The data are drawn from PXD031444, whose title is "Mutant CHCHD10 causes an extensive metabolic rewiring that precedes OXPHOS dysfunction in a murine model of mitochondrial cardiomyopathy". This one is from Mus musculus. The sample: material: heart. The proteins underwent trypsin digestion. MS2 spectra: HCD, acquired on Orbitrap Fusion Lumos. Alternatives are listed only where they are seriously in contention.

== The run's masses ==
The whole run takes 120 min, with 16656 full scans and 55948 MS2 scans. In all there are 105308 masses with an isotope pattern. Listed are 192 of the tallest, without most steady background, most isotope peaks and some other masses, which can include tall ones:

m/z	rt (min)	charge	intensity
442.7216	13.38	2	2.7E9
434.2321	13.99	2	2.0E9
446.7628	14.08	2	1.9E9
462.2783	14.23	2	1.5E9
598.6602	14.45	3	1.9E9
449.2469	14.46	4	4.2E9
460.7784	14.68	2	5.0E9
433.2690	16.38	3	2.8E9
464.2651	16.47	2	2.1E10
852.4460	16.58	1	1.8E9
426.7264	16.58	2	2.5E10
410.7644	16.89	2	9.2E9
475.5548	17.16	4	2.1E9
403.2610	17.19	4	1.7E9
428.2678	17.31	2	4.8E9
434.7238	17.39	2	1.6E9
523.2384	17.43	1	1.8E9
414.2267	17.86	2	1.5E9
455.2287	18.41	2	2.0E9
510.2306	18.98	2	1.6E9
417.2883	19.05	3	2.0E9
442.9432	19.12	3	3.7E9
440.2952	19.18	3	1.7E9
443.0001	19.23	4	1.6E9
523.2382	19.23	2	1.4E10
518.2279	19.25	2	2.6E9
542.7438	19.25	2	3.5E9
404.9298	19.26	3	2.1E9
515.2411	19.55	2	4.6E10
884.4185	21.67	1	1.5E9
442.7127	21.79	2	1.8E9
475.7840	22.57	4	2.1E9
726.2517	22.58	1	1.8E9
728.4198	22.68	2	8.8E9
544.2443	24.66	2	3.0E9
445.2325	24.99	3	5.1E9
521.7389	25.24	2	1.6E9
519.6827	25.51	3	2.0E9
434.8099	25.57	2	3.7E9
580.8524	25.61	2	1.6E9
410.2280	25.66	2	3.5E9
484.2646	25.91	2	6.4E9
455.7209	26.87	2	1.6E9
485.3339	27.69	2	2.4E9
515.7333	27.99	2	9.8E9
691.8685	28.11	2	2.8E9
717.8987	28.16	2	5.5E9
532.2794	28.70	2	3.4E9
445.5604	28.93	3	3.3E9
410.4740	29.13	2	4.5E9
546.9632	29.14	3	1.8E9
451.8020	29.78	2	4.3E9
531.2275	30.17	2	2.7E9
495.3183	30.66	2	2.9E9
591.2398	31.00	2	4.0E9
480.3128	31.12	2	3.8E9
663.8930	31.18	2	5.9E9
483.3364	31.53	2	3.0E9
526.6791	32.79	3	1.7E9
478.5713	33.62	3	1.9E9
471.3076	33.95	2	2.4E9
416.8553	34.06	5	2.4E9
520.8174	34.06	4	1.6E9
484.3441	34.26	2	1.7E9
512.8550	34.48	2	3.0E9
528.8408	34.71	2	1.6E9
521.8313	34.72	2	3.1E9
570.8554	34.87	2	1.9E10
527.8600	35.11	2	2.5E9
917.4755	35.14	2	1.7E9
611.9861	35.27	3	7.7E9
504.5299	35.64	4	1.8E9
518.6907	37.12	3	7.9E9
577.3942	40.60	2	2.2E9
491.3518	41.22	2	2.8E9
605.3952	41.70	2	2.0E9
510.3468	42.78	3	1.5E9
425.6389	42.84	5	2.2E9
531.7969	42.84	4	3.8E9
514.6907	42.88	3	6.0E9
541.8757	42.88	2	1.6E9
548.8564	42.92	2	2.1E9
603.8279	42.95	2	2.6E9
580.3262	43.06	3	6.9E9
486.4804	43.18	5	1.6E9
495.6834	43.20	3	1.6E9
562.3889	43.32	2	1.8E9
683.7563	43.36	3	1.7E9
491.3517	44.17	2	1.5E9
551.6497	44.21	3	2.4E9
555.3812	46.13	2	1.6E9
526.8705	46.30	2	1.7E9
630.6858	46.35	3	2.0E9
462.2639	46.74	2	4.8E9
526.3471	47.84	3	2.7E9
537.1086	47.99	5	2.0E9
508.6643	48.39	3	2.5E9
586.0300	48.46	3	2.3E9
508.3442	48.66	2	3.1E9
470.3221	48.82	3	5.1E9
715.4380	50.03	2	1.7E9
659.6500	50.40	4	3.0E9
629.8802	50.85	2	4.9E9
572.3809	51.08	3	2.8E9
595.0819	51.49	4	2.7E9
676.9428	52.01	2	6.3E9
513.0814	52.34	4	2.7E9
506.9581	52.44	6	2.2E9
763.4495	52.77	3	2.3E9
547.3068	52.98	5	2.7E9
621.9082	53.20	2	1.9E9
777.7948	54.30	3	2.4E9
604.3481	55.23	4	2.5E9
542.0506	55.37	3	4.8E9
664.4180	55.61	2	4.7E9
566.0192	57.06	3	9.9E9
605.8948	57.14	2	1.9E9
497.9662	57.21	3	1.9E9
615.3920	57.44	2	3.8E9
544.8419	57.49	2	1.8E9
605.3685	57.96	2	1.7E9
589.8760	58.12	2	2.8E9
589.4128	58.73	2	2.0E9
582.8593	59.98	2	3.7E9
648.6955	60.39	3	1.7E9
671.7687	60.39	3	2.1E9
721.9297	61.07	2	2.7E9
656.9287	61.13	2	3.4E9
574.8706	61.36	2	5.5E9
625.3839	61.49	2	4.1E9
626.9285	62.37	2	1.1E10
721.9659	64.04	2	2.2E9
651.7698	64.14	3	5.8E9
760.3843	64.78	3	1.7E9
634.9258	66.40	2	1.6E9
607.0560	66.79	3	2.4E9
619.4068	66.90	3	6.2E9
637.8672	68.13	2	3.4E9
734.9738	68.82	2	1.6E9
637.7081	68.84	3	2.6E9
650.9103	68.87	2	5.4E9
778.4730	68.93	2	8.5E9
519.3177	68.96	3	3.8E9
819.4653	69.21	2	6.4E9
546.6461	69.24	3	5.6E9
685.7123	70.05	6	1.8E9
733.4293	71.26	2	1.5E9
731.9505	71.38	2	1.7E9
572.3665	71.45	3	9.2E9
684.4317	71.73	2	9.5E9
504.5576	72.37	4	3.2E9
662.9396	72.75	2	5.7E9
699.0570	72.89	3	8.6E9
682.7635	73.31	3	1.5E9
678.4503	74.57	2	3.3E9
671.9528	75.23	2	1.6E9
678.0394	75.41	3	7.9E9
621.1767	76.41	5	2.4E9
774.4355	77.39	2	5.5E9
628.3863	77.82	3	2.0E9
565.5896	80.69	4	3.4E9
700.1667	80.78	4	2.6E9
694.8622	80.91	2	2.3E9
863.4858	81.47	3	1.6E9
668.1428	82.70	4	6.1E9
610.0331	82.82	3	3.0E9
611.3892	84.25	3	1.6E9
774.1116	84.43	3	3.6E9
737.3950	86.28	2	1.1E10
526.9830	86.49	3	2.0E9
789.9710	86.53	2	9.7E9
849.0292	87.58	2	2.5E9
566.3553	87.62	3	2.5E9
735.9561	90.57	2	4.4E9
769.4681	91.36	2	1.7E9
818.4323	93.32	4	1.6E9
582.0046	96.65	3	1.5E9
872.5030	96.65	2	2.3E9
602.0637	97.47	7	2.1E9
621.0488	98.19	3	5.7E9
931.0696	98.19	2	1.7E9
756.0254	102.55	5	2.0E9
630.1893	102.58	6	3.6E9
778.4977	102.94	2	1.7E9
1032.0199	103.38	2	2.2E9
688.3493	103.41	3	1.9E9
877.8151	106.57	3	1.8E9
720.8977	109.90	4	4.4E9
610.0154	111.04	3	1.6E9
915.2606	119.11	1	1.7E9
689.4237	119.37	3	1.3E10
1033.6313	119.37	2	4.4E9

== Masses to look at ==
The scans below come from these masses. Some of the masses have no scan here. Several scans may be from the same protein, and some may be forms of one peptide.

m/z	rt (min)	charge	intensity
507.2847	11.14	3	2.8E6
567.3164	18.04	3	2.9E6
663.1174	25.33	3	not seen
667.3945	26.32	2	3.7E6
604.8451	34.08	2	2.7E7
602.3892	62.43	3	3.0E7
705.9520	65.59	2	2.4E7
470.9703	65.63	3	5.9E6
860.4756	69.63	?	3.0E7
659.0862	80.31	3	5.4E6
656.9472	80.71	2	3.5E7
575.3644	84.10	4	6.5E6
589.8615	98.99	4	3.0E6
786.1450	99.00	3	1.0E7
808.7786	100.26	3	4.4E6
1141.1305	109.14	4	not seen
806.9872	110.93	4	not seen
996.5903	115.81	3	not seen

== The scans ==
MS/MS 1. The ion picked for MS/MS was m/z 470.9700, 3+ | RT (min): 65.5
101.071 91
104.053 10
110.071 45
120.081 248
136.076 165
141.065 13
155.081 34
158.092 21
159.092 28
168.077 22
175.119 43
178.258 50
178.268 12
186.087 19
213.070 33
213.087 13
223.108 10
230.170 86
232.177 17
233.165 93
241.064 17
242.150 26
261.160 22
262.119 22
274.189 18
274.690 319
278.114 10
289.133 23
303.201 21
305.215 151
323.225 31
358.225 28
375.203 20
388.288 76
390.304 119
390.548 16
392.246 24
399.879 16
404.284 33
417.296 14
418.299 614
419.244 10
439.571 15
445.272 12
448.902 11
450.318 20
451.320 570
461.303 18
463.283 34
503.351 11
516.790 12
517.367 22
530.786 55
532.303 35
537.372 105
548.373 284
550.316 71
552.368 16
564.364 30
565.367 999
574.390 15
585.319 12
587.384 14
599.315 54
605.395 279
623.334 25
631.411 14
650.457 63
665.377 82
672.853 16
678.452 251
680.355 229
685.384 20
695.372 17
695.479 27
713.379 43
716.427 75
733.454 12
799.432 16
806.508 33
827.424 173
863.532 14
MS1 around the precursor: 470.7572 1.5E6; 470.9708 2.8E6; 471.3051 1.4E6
Leading candidate: (tmtpro)-LFLQGPK(tmtpro)
ID confidence: 99%
From: Pyruvate carboxylase, mitochondrial (Pc, Q05920)
Assigned peaks: b2 at 565.367 | b1 at 418.299 | y1 at 451.320 | y2^2+ at 274.690 | y2 at 548.373 | y3 at 605.395 | b3 at 678.452 | immonium F at 120.081 | whole tag at 305.215 | a1 at 390.304 | a2 at 537.372 | int FL-28 at 233.165 | immonium Q at 101.071 | y4-17 at 716.427 | a3 at 650.457 | int GP at 155.081 | b4 at 806.508 | int LQ at 242.150 | int FL at 261.160 | y3^2+ at 303.201 | int QG-28 at 158.092 | int QG at 186.087 | b5 at 863.532 | y3-18 at 587.384 | y4 at 733.454

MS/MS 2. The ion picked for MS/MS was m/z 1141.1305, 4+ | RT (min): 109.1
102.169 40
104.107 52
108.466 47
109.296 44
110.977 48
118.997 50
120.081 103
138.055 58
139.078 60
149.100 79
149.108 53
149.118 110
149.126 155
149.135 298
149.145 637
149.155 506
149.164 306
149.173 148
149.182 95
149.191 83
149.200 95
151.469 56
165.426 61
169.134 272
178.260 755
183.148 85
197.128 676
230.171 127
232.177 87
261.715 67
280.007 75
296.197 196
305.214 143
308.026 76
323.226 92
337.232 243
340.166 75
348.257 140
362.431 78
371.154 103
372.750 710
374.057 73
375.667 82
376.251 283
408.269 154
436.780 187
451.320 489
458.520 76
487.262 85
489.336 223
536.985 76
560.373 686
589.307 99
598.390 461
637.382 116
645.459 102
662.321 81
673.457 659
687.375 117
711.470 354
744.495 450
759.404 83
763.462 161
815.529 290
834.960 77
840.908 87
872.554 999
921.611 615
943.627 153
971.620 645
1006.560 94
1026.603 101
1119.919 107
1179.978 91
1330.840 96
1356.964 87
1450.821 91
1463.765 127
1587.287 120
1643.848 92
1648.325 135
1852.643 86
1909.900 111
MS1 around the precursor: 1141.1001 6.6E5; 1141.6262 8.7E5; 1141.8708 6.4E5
Leading candidate: (tmtpro)-AIAIAAGVPVVPGTDSPISSLHEAHEFSNTYGFPIIFK(tmtpro)
ID confidence: 90%
From: a variant or close relative of Pyruvate carboxylase, mitochondrial (Pc, Q05920)
Assigned peaks: b7 at 872.554 | b3 at 560.373 | b4 at 673.457 | b8 at 971.620 | y5 at 921.611 | y1 at 451.320 | y2 at 598.390 | b5 at 744.495 | y3 at 711.470 | b6 at 815.529 | b1 at 376.251 | b2 at 489.336 | int VPV at 296.197 | a8 at 943.627 | whole tag at 305.214 | a1 at 348.257 | y27^2+ at 1648.325 | int PGTD at 371.154 | immonium F at 120.081 | a4 at 645.459

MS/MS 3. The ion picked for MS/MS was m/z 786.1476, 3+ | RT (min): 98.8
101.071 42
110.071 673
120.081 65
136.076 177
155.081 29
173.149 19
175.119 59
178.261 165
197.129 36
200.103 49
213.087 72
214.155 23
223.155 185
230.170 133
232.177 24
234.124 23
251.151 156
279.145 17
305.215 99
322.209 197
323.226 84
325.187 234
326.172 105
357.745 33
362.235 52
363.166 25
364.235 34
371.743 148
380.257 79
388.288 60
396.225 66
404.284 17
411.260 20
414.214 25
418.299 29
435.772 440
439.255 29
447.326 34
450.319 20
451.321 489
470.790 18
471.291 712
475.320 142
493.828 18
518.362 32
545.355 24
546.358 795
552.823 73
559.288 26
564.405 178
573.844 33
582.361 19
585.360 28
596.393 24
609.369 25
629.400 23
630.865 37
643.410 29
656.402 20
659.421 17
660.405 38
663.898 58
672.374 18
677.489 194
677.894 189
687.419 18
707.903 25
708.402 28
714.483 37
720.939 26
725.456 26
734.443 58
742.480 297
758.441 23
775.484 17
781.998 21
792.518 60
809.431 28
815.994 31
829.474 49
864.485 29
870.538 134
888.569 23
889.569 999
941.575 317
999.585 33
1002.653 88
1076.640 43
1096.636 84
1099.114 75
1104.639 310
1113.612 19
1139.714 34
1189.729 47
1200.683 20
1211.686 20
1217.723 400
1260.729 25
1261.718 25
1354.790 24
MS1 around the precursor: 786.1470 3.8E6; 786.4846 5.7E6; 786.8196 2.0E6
Leading candidate: (tmtpro)-GLAPVQAYLHIPDIIK(tmtpro)
ID confidence: 99%
From: Pyruvate carboxylase, mitochondrial (Pc, Q05920)
Assigned peaks: y5 at 889.569 | b3 at 546.358 | immonium H at 110.071 | y1 at 451.321 | b9 at 1217.723 | b7 at 941.575 | b8 at 1104.639 | b5 at 742.480 | int PVQ at 325.187 | y3 at 677.489 | b10^2+ at 677.894 | int LH-28 at 223.155 | y2 at 564.405 | immonium Y at 136.076 | int LH at 251.151 | b2 at 475.320 | b6 at 870.538 | int IPD at 326.172 | whole tag at 305.215 | y6 at 1002.653 | int PD at 213.087 | int APVQ at 396.225 | y4 at 792.518 | b11^2+ at 734.443 | b1 at 362.235 | int QA at 200.103 | a9 at 1189.729 | a8 at 1076.640 | immonium Q at 101.071 | a5 at 714.483 | int PV at 197.129 | a2 at 447.326 | y7 at 1139.714 | int LHI at 364.235 | a3 at 518.362 | int IPDI at 439.255 | b4 at 643.410 | int PVQAY at 559.288 | int YLH at 414.214 | int QAY at 363.166 | b10 at 1354.790 | int PVQAYL at 672.374 | y4-17 at 775.484
Probably co-isolated: (tmtpro)-RWLLLC(cam)NPGLAEIIVER, charge 3, m/z 786.12; its peaks: y1 at 175.119 | y5 at 629.400 | y6 at 758.441 | y7 at 829.474 | y9 at 999.585 | y10 at 1096.636 | b7 at 1260.729

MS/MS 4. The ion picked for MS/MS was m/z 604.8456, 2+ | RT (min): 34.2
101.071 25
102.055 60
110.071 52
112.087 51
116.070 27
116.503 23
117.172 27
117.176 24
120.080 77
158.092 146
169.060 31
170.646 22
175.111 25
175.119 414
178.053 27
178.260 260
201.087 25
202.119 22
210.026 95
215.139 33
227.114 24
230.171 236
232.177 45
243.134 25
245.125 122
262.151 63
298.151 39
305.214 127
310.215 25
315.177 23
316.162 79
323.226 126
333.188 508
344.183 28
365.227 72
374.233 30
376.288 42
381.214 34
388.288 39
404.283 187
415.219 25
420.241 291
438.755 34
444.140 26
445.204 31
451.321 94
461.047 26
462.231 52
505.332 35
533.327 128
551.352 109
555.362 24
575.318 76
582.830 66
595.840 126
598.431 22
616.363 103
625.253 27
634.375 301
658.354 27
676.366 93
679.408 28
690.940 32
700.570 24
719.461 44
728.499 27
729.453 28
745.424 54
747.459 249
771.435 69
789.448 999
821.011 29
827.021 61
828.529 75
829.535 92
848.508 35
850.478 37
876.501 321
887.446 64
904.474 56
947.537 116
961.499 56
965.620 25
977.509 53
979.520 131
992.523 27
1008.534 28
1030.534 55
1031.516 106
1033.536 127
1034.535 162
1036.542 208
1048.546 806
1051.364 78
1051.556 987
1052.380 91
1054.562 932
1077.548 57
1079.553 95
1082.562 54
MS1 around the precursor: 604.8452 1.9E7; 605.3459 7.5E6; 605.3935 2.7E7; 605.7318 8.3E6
Leading candidate: (tmtpro)-DITLEASR
ID confidence: 99%
From: Serine/threonine-protein phosphatase 2A 55 kDa regulatory subunit B alpha isoform (Ppp2r2a, Q6P1F6)
Assigned peaks: y7 at 789.448 | y3 at 333.188 | y1 at 175.119 | b5 at 876.501 | b3 at 634.375 | b1 at 420.241 | b4 at 747.459 | y1-17 at 158.092 | b2 at 533.327 | whole tag at 305.214 | precursor-18^2+ at 595.840 | y2-17 at 245.125 | b6 at 947.537 | b3-18 at 616.363 | y6 at 676.366 | y3-17 at 316.162 | y5 at 575.318 | y7-18 at 771.435 | y2 at 262.151 | immonium E at 102.055 | y4 at 462.231 | immonium R-17 at 112.087 | a4 at 719.461 | a2 at 505.332 | a5 at 848.508 | y4-17 at 445.204 | int TLE at 344.183 | b4-18 at 729.453 | y6-18 at 658.354 | int TLEA at 415.219 | y3-18 at 315.177

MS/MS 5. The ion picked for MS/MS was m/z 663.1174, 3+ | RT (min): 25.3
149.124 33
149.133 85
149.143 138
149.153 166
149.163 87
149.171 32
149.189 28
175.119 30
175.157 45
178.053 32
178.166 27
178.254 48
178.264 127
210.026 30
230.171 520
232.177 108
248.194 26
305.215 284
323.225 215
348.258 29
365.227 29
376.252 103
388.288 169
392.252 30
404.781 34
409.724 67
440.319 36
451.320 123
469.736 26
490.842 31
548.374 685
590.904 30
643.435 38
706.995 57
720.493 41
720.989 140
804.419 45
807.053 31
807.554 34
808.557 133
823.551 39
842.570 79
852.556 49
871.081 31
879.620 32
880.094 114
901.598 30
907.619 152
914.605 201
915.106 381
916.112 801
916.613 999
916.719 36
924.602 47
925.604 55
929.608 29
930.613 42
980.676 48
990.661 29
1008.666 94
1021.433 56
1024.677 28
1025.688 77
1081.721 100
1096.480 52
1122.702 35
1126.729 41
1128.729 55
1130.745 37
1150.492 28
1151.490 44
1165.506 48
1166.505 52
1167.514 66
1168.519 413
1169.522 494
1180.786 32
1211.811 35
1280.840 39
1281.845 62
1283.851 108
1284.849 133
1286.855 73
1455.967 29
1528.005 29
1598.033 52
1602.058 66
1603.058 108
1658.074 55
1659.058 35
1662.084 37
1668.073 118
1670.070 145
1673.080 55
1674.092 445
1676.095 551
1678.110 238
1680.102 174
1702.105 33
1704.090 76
Leading candidate: (tmtpro)-AK(tmtpro)QAK(tmtpro)PK(tmtpro)
ID confidence: 90%
From: Coiled-coil domain-containing protein 71 (Ccdc71, Q8VEG0)
Assigned peaks: y2 at 548.374 | whole tag at 305.215 | b2 at 808.557 | y1 at 451.320 | b1 at 376.252 | y3 at 980.676 | b2^2+ at 404.781 | y3^2+ at 490.842 | a1 at 348.258

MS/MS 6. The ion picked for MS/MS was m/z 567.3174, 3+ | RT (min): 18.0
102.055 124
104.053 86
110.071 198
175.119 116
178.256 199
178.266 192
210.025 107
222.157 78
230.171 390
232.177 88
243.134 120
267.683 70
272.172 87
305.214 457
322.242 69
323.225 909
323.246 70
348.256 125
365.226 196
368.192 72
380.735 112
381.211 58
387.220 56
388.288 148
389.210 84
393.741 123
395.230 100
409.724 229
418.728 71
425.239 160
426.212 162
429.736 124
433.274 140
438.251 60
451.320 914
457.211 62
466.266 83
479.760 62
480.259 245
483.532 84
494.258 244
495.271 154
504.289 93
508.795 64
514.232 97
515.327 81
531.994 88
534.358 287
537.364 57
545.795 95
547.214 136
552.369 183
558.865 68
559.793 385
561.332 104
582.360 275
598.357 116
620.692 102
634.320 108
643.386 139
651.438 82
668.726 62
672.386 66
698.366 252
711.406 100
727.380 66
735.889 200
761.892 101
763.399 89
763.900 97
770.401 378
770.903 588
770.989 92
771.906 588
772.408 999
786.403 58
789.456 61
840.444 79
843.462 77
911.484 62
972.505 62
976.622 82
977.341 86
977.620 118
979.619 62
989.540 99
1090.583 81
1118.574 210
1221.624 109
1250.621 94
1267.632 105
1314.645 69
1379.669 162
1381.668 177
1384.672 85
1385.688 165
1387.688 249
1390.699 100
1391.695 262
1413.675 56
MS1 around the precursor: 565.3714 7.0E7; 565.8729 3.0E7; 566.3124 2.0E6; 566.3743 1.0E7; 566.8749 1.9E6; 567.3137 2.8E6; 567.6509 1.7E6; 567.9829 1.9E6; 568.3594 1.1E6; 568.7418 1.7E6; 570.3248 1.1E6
Leading candidate: (tmtpro)-RAQEAEEMK(tmtpro)
ID confidence: 99%
From: Torsin-1A-interacting protein 1 (Tor1aip1, Q921T2)
Assigned peaks: y1 at 451.320 | whole tag at 305.214 | b7^2+ at 559.793 | y2 at 582.360 | b7 at 1118.574 | b6^2+ at 495.271 | b3-17 at 643.386 | immonium E at 102.055 | y8-18 at 1221.624 | y3 at 711.406 | b4^2+ at 395.230 | b6 at 989.540 | immonium M at 104.053 | b2-17 at 515.327 | a7 at 1090.583 | y4 at 840.444 | b5-17 at 843.462 | y5 at 911.484 | b6-17 at 972.505 | b4 at 789.456

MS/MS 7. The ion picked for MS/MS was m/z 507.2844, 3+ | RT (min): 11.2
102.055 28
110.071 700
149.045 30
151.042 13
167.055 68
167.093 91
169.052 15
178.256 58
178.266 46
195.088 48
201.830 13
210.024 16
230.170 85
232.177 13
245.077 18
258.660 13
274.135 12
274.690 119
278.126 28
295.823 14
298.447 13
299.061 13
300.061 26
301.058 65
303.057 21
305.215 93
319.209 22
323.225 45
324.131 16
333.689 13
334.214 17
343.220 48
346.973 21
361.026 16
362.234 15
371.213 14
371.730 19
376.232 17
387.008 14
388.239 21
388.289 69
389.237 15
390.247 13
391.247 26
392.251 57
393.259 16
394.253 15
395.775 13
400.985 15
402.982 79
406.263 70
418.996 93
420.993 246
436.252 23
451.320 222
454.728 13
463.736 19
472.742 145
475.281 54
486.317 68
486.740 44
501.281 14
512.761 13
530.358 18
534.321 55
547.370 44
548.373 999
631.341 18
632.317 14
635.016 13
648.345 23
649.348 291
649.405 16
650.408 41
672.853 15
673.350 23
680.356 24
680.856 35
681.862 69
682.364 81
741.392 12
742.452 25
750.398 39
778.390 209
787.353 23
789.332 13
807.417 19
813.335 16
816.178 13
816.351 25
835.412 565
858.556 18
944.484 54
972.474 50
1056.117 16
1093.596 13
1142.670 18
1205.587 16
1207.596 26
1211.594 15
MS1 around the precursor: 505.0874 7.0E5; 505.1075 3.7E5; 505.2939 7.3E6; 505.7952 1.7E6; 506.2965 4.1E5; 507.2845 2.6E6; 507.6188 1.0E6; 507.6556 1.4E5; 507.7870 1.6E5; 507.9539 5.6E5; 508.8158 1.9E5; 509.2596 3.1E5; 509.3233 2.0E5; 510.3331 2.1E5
Leading candidate: (tmtpro)-TQDEGHPK(tmtpro)
ID confidence: 99%
From: Peptidyl-prolyl cis-trans isomerase FKBP7 (Fkbp7, O54998)
Assigned peaks: y2 at 548.373 | immonium H at 110.071 | b5 at 835.412 | b3 at 649.348 | y1 at 451.320 | b4 at 778.390 | y2^2+ at 274.690 | whole tag at 305.215 | int GH-28 at 167.093 | b1 at 406.263 | b2 at 534.321 | b6 at 972.474 | int GH at 195.088 | y3^2+ at 343.220 | b6^2+ at 486.740 | a4 at 750.398 | immonium E at 102.055 | y4 at 742.452 | y5^2+ at 436.252 | a5 at 807.417 | y4^2+ at 371.730 | b3-18 at 631.341 | int DE at 245.077 | int EGH at 324.131 | b3-17 at 632.317 | precursor-18^3+ at 501.281

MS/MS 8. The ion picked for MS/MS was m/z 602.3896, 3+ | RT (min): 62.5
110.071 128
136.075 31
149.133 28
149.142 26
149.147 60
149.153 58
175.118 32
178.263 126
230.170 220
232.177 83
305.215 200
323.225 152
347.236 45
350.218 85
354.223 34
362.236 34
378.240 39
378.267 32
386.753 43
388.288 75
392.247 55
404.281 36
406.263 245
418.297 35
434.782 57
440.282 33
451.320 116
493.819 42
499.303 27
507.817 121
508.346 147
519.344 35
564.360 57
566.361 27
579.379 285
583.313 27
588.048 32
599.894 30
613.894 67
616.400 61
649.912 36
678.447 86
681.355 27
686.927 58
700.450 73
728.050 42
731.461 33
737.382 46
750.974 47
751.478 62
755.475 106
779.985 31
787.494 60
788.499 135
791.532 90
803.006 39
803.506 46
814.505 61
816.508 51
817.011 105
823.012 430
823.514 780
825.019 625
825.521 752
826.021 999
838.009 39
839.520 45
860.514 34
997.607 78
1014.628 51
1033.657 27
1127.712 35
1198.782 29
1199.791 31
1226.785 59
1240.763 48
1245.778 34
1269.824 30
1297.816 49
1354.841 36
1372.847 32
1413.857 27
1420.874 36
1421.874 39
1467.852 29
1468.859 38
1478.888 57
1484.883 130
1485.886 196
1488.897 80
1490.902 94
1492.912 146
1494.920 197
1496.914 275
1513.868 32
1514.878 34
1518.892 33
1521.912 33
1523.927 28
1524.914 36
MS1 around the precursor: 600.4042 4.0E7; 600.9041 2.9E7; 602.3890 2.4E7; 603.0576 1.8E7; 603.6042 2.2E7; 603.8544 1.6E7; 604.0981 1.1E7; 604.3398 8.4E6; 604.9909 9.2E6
Leading candidate: (tmtpro)-TPIRLELVAGK(tmtpro)
ID confidence: 99%
From: CDGSH iron-sulfur domain-containing protein 3, mitochondrial (Cisd3, B1AR13)
Assigned peaks: y3 at 579.379 | b1 at 406.263 | whole tag at 305.215 | y2 at 508.346 | b6^2+ at 507.817 | y1 at 451.320 | b4-17 at 755.475 | y5 at 791.532 | y4 at 678.447 | b6-17 at 997.607 | y10^2+ at 700.450 | b8^2+ at 613.894 | b3 at 616.400 | b8 at 1226.785 | b5-17^2+ at 434.782 | b7^2+ at 564.360 | b6 at 1014.628 | b9 at 1297.816 | b4^2+ at 386.753 | b4-17^2+ at 378.240 | b10 at 1354.841 | b7 at 1127.712 | a1 at 378.267 | a8 isotope at 1199.791 | a9 at 1269.824 | a8 at 1198.782 | y7 at 1033.657 | b6-17^2+ at 499.303

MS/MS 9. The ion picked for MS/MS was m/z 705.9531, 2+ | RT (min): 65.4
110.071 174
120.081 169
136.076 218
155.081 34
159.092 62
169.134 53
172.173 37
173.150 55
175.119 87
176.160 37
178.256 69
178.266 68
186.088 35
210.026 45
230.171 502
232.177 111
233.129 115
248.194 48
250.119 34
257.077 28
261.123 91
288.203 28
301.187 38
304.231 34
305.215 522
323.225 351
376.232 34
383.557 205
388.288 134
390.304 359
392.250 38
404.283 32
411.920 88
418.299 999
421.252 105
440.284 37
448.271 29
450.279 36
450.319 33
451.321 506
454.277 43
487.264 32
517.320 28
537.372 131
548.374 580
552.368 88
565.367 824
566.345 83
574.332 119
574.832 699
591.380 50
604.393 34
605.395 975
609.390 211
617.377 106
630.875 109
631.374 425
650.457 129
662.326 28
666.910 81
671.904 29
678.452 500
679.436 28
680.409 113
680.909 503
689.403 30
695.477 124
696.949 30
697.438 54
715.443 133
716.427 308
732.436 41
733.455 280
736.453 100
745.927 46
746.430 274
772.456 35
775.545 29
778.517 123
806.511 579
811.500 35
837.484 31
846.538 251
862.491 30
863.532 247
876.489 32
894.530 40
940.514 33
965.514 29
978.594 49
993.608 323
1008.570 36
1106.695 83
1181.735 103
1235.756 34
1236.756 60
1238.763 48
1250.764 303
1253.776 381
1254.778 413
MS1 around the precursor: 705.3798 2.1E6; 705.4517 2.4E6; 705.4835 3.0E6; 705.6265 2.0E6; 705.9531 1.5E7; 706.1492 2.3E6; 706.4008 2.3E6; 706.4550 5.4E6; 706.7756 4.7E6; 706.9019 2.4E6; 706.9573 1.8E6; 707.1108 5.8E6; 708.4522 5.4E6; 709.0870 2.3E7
Same neutral mass as scan 1, in a different charge state and at about the same time. Shared peaks include scan 1's b2, b3, b4, b5, y1, y2, y3 and y4.
Leading candidate: (tmtpro)-LFLQGPK(tmtpro)
ID confidence: 99%
From: Pyruvate carboxylase, mitochondrial (Pc, Q05920)
Assigned peaks: b1 at 418.299 | y3 at 605.395 | b2 at 565.367 | y2 at 548.374 | b4 at 806.511 | whole tag at 305.215 | y1 at 451.321 | b3 at 678.452 | a1 at 390.304 | y6 at 993.608 | y4-17 at 716.427 | y4 at 733.455 | y5 at 846.538 | b5 at 863.532 | immonium F at 120.081 | y4-18 at 715.443 | a2 at 537.372 | a3 at 650.457 | a4 at 778.517 | precursor-17^2+ at 697.438 | int QG at 186.088 | int GP at 155.081 | precursor-18^2+ at 696.949

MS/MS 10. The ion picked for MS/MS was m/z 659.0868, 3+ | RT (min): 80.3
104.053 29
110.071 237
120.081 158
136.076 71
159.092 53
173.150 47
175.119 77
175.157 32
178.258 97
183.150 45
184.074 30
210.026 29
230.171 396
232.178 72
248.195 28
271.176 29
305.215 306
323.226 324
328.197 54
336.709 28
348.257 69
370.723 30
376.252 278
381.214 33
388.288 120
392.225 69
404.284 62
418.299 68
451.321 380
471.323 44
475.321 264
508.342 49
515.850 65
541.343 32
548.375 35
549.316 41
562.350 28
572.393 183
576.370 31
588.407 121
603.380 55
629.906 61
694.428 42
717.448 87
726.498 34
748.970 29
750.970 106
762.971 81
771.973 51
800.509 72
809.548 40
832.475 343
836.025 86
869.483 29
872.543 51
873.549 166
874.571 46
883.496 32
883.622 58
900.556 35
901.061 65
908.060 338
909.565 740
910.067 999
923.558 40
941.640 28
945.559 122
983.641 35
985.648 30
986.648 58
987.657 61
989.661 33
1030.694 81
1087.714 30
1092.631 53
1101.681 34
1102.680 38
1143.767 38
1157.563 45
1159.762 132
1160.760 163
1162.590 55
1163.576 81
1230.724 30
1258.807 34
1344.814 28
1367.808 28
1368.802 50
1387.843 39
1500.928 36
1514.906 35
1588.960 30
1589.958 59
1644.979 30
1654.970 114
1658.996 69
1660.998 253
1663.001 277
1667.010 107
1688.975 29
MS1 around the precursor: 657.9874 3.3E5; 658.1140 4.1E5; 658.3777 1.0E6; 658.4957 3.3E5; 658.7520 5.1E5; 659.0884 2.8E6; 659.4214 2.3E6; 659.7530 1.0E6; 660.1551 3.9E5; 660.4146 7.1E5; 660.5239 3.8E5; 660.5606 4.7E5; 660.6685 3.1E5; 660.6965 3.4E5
Leading candidate: (tmtpro)-AVLEDIFK(tmtpro)K(tmtpro)
ID confidence: 99%
From: Peptidyl-prolyl cis-trans isomerase FKBP7 (Fkbp7, O54998)
Assigned peaks: y1 at 451.321 | b5 at 832.475 | whole tag at 305.215 | b1 at 376.252 | b2 at 475.321 | y4^2+ at 572.393 | immonium F at 120.081 | b6 at 945.559 | b3 at 588.407 | y7^2+ at 750.970 | b4 at 717.448 | b8^2+ at 762.971 | y3 at 1030.694 | y8^2+ at 800.509 | a1 at 348.257 | y3^2+ at 515.850 | y5^2+ at 629.906 | y2 at 883.622 | b7 at 1092.631 | y6^2+ at 694.428 | y6 at 1387.843 | y4 at 1143.767 | y7 at 1500.928 | y5 at 1258.807

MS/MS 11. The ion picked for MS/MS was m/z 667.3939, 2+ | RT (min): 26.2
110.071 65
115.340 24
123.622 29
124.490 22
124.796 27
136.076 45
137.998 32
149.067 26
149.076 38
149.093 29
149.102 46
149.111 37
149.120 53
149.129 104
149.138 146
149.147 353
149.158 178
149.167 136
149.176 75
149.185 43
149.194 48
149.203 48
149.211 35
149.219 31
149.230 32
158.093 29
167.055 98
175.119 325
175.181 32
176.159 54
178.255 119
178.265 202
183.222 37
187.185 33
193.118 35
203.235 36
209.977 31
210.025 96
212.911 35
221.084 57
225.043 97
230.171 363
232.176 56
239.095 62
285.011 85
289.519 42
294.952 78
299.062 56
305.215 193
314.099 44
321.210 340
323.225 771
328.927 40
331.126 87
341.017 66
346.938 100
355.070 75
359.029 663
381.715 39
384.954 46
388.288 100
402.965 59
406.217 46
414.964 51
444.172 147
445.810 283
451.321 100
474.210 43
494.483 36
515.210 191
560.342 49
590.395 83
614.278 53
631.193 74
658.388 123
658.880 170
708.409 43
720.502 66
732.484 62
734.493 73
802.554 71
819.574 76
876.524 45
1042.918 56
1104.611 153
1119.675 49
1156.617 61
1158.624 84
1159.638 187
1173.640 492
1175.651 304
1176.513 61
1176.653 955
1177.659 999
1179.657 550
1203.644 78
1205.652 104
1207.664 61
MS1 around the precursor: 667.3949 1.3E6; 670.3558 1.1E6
Leading candidate: (ac)-ATNDAVLK(tmtpro)R
ID confidence: 90%
From: Aminoacyl tRNA synthase complex-interacting multifunctional protein 1 (Aimp1, P31230)
Assigned peaks: y1 at 175.119 | y5^2+ at 445.810 | whole tag at 305.215 | b5 at 515.210 | precursor-17^2+ at 658.880 | b4 at 444.172 | precursor-18^2+ at 658.388 | y2-17 at 590.395 | y4 at 819.574 | y4-17 at 802.554 | y3 at 720.502 | b6 at 614.278 | y7^2+ at 560.342 | y7 at 1119.675 | y1-17 at 158.093

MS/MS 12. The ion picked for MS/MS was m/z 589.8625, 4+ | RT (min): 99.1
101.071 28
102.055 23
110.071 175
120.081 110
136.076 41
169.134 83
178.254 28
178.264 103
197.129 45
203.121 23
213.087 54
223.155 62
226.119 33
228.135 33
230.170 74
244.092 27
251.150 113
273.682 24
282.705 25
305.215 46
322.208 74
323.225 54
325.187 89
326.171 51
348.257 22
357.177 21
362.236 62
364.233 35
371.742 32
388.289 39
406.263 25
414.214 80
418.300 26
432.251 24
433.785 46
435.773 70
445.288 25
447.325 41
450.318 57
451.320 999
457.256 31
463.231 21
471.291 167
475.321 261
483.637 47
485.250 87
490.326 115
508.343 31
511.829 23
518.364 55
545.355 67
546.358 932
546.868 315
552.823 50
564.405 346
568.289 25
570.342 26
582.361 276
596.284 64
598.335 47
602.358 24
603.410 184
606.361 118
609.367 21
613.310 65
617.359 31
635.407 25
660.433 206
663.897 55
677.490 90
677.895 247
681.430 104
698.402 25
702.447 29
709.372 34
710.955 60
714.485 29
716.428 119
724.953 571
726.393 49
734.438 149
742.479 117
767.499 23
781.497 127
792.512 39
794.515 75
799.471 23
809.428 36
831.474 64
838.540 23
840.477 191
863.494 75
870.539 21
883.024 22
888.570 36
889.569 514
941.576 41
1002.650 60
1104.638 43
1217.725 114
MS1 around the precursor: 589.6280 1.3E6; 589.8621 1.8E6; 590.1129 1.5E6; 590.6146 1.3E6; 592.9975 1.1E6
Same neutral mass as scan 3, in a different charge state and at about the same time. Recurring here: scan 3's b10^2+, b11^2+, y1, y2, y3, y4, y5 and y6.
Leading candidate: (tmtpro)-GLAPVQAYLHIPDIIK(tmtpro)
ID confidence: 99%
From: Pyruvate carboxylase, mitochondrial (Pc, Q05920)
Assigned peaks: y1 at 451.320 | b3 at 546.358 | y5 at 889.569 | y2 at 564.405 | b2 at 475.321 | b10^2+ at 677.895 | b13^2+ at 840.477 | immonium H at 110.071 | b11^2+ at 734.438 | b5 at 742.479 | b9 at 1217.725 | int LH at 251.150 | y3 at 677.490 | int PVQ at 325.187 | int AYLH at 485.250 | int PV-28 at 169.134 | int YLH at 414.214 | b13-18^2+ at 831.474 | b1 at 362.236 | int LH-28 at 223.155 | y6 at 1002.650 | a3 at 518.364 | int PD at 213.087 | int IPD at 326.171 | whole tag at 305.215 | int PV at 197.129 | b8 at 1104.638 | immonium Y at 136.076 | b7 at 941.576 | a2 at 447.325 | y4 at 792.512 | int LHI at 364.233 | int VQ at 228.135 | a5 at 714.485 | immonium Q at 101.071 | y2^2+ at 282.705 | y5^2+ at 445.288 | y11-17^2+ at 799.471 | b6 at 870.539 | int HIPD at 463.231

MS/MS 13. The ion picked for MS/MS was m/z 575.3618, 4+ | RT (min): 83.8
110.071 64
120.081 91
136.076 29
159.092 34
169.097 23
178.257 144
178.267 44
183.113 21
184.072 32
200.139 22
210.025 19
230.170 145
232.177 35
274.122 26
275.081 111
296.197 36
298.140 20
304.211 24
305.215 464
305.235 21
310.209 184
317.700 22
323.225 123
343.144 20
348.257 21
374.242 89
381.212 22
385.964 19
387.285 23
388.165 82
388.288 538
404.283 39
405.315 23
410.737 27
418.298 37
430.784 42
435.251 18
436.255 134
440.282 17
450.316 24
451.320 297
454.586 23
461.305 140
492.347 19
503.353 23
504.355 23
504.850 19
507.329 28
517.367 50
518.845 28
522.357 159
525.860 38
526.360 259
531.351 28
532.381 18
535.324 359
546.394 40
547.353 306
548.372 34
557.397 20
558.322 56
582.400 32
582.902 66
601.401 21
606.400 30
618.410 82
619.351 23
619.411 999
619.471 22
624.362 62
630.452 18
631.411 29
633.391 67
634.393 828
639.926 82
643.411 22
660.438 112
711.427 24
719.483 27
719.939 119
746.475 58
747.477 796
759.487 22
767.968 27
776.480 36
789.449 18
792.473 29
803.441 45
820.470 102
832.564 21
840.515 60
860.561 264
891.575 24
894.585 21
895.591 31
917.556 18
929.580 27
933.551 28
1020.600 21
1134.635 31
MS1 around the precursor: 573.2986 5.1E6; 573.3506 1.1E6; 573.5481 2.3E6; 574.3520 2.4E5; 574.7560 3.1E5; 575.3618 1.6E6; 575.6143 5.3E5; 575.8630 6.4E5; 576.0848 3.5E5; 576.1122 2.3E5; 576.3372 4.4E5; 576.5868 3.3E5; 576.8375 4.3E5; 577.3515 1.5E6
Leading candidate: (tmtpro)-MVVLLC(cam)NLK(tmtpro)PAK(tmtpro)
ID confidence: 99%
From: Aminoacyl tRNA synthase complex-interacting multifunctional protein 1 (Aimp1, P31230)
Assigned peaks: y3 at 619.411 | b3 at 634.393 | b4 at 747.477 | whole tag at 305.215 | b2 at 535.324 | y1 at 451.320 | b5 at 860.561 | y4^2+ at 526.360 | y3^2+ at 310.209 | y2 at 522.357 | b1 at 436.255 | y7^2+ at 719.939 | int NLK(tmtpro) at 660.438 | int C(cam)N at 275.081 | int C(cam)NLK(tmtpro) at 820.470 | int LC(cam)N at 388.165 | y6^2+ at 639.926 | y5^2+ at 582.902 | b9^2+ at 840.515 | int LK(tmtpro) at 546.394 | y8^2+ at 776.480 | b7 at 1134.635 | a3 at 606.400 | y6-17^2+ at 631.411 | a2 at 507.329 | a4 at 719.483 | y8-17^2+ at 767.968 | int LC(cam) at 274.122 | y7-17^2+ at 711.427 | int PA at 169.097 | a5 at 832.564 | b6 at 1020.600 | y3-18 at 601.401

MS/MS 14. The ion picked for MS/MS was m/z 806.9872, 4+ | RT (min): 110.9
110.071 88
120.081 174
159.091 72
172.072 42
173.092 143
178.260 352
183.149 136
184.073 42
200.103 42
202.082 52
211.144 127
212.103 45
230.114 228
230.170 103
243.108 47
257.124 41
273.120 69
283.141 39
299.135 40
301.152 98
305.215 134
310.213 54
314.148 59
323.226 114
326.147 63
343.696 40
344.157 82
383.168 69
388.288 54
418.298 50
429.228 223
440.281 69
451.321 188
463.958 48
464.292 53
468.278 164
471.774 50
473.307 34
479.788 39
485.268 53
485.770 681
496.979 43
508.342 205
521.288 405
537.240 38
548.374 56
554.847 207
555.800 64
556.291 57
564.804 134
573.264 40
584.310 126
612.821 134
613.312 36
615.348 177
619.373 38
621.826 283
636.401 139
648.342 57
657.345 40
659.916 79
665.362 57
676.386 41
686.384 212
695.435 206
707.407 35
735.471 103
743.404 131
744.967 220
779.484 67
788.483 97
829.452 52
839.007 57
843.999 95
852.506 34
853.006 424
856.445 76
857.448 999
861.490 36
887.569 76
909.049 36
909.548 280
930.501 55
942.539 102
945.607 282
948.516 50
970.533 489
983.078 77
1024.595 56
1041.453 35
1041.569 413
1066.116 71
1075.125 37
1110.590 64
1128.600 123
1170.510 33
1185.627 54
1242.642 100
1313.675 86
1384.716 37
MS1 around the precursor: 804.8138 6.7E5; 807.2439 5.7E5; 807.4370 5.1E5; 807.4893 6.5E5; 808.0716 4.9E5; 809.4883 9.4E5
Leading candidate: (tmtpro)-EIEK(tmtpro)PIAVSELFTTLPIVQGK(tmtpro)
ID confidence: 98%
From: Ribonuclease P protein subunit p30 (Rpp30, O88796)
Assigned peaks: b10^2+ at 853.006 | y6 at 945.607 | b11^2+ at 909.548 | b8^2+ at 744.967 | b4^2+ at 554.847 | b7^2+ at 695.435 | y2 at 508.342 | y1 at 451.321 | immonium F at 120.081 | y3 at 636.401 | whole tag at 305.215 | y4 at 735.471 | b9^2+ at 788.483 | b10-18^2+ at 843.999 | b6^2+ at 659.916 | b12^2+ at 983.078 | b9-18^2+ at 779.484 | b13-18^2+ at 1024.595 | int PIV at 310.213 | b3 at 676.386 | y3-17 at 619.373 | b14-18^2+ at 1075.125 | y6^2+ at 473.307

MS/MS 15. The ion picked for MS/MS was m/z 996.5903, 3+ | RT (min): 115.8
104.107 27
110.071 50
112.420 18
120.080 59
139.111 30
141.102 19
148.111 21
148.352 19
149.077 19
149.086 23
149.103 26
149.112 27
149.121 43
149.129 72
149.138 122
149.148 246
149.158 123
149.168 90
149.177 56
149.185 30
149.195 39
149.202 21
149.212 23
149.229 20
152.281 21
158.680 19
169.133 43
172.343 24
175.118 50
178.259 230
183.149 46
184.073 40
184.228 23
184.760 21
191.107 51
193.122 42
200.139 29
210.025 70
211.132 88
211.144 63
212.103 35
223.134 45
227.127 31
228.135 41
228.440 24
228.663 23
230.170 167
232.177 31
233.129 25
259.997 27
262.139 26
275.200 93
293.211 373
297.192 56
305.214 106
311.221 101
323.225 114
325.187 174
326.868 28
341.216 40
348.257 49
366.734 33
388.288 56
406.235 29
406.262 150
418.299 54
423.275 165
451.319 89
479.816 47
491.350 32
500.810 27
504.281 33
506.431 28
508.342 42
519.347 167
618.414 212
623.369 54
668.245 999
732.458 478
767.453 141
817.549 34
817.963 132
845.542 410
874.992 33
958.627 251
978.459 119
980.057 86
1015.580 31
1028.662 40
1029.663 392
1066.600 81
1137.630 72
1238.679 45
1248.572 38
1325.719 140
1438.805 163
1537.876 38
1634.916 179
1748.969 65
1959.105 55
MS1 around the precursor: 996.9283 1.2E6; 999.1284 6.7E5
Leading candidate: (tmtpro)-TLVNLLAPLNPVLSTAALDC(cam)K(tmtpro)R
ID confidence: 99%
From: Large ribosomal subunit protein mL65 (Mrps30, Q9D0G0)
Assigned peaks: b4 at 732.458 | b5 at 845.542 | b7 at 1029.663 | b6 at 958.627 | b3 at 618.414 | y12 at 1634.916 | int PLN at 325.187 | b2 at 519.347 | y10 at 1438.805 | b1 at 406.262 | y3 at 767.453 | y9 at 1325.719 | y12^2+ at 817.963 | whole tag at 305.214 | y15^2+ at 980.057 | y6 at 1066.600 | y7 at 1137.630 | y13 at 1748.969 | y15 at 1959.105 | y1 at 175.118 | y8 at 1238.679 | int NLL at 341.216 | y11 at 1537.876 | a5 at 817.549 | y13^2+ at 874.992 | a2 at 491.350 | y16^2+ at 1015.580

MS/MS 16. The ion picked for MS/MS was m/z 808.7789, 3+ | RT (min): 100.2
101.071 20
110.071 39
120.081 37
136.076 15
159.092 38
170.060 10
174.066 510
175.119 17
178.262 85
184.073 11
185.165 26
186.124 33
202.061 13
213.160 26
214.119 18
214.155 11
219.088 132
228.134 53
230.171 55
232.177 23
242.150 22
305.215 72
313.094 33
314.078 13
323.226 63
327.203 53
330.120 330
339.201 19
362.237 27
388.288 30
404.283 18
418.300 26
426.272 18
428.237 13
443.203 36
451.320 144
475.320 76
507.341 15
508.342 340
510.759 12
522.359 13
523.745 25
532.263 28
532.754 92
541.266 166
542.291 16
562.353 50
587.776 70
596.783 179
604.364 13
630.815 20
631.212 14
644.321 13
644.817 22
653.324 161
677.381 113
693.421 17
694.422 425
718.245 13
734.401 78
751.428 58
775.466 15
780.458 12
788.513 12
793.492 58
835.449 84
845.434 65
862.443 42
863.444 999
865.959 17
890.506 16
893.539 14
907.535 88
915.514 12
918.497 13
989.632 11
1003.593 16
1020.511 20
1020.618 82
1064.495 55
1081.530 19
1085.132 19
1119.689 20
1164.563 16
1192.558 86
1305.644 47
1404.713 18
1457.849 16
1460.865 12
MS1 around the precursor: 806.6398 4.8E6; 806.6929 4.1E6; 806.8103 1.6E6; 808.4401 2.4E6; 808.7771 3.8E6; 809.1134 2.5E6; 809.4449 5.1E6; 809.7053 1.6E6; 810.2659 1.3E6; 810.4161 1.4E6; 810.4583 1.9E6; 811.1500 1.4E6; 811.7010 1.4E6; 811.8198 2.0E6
Leading candidate: (tmtpro)-GLSDGEWQQVLNVWGK(tmtpro)
ID confidence: 99%
From: Myoglobin (MB, P68082, Equus caballus), a common contaminant
Assigned peaks: b6 at 863.444 | y3 at 694.422 | y2 at 508.342 | y1 at 451.320 | b4 at 677.381 | y5 at 907.535 | a6 at 835.449 | y6 at 1020.618 | b5 at 734.401 | b2 at 475.320 | whole tag at 305.215 | b6-18 at 845.434 | y4 at 793.492 | int QV at 228.134 | int VLN at 327.203 | b3 at 562.353 | b9 at 1305.644 | immonium W at 159.092 | int WQQ at 443.203 | int NV-28 at 186.124 | b1 at 362.237 | int VL-28 at 185.165 | int VL at 213.160 | y7 at 1119.689 | immonium Q at 101.071 | y3-17^2+ at 339.201 | int NV at 214.119 | int VLNV at 426.272 | b10 at 1404.713 | y12-17^2+ at 865.959 | y6-17 at 1003.593 | y5-17 at 890.506

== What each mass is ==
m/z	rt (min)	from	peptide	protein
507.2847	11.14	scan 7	(tmtpro)-TQDEGHPK(tmtpro)	Fkbp7
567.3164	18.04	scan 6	(tmtpro)-RAQEAEEMK(tmtpro)	Tor1aip1
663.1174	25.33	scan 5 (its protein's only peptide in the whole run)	(tmtpro)-AK(tmtpro)QAK(tmtpro)PK(tmtpro)	Ccdc71 (rests on one peptide)
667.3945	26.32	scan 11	(ac)-ATNDAVLK(tmtpro)R	Aimp1
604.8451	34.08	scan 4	(tmtpro)-DITLEASR	Ppp2r2a
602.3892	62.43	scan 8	(tmtpro)-TPIRLELVAGK(tmtpro)	Cisd3
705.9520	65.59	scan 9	(tmtpro)-LFLQGPK(tmtpro)	Pc
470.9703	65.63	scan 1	(tmtpro)-LFLQGPK(tmtpro)	Pc
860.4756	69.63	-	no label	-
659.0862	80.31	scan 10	(tmtpro)-AVLEDIFK(tmtpro)K(tmtpro)	Fkbp7
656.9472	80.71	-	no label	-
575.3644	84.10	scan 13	(tmtpro)-MVVLLC(cam)NLK(tmtpro)PAK(tmtpro)	Aimp1
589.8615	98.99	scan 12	(tmtpro)-GLAPVQAYLHIPDIIK(tmtpro)	Pc
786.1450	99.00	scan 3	(tmtpro)-GLAPVQAYLHIPDIIK(tmtpro)	Pc
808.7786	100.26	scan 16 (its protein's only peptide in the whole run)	(tmtpro)-GLSDGEWQQVLNVWGK(tmtpro)	MB of Equus caballus, a contaminant (rests on one peptide)
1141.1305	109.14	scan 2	(tmtpro)-AIAIAAGVPVVPGTDSPISSLHEAHEFSNTYGFPIIFK(tmtpro)	a variant or close relative of Pc
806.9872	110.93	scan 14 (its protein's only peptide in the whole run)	(tmtpro)-EIEK(tmtpro)PIAVSELFTTLPIVQGK(tmtpro)	Rpp30 (rests on one peptide)
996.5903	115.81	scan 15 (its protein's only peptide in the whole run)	(tmtpro)-TLVNLLAPLNPVLSTAALDC(cam)K(tmtpro)R	Mrps30 (rests on one peptide)

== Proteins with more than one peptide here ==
- Scans 1, 2, 3, 9 and 12: 3 peptides of Pyruvate carboxylase, mitochondrial (Pc, Q05920) or of its close relatives.
- Scans 7 and 10: 2 peptides of Peptidyl-prolyl cis-trans isomerase FKBP7 (Fkbp7, O54998). These scans cover residues 72-79 and 188-196 of its 218 residues.
- Scans 11 and 13: 2 peptides of Aminoacyl tRNA synthase complex-interacting multifunctional protein 1 (Aimp1, P31230). These scans cover residues 2-10 and 204-215 of its 310 residues.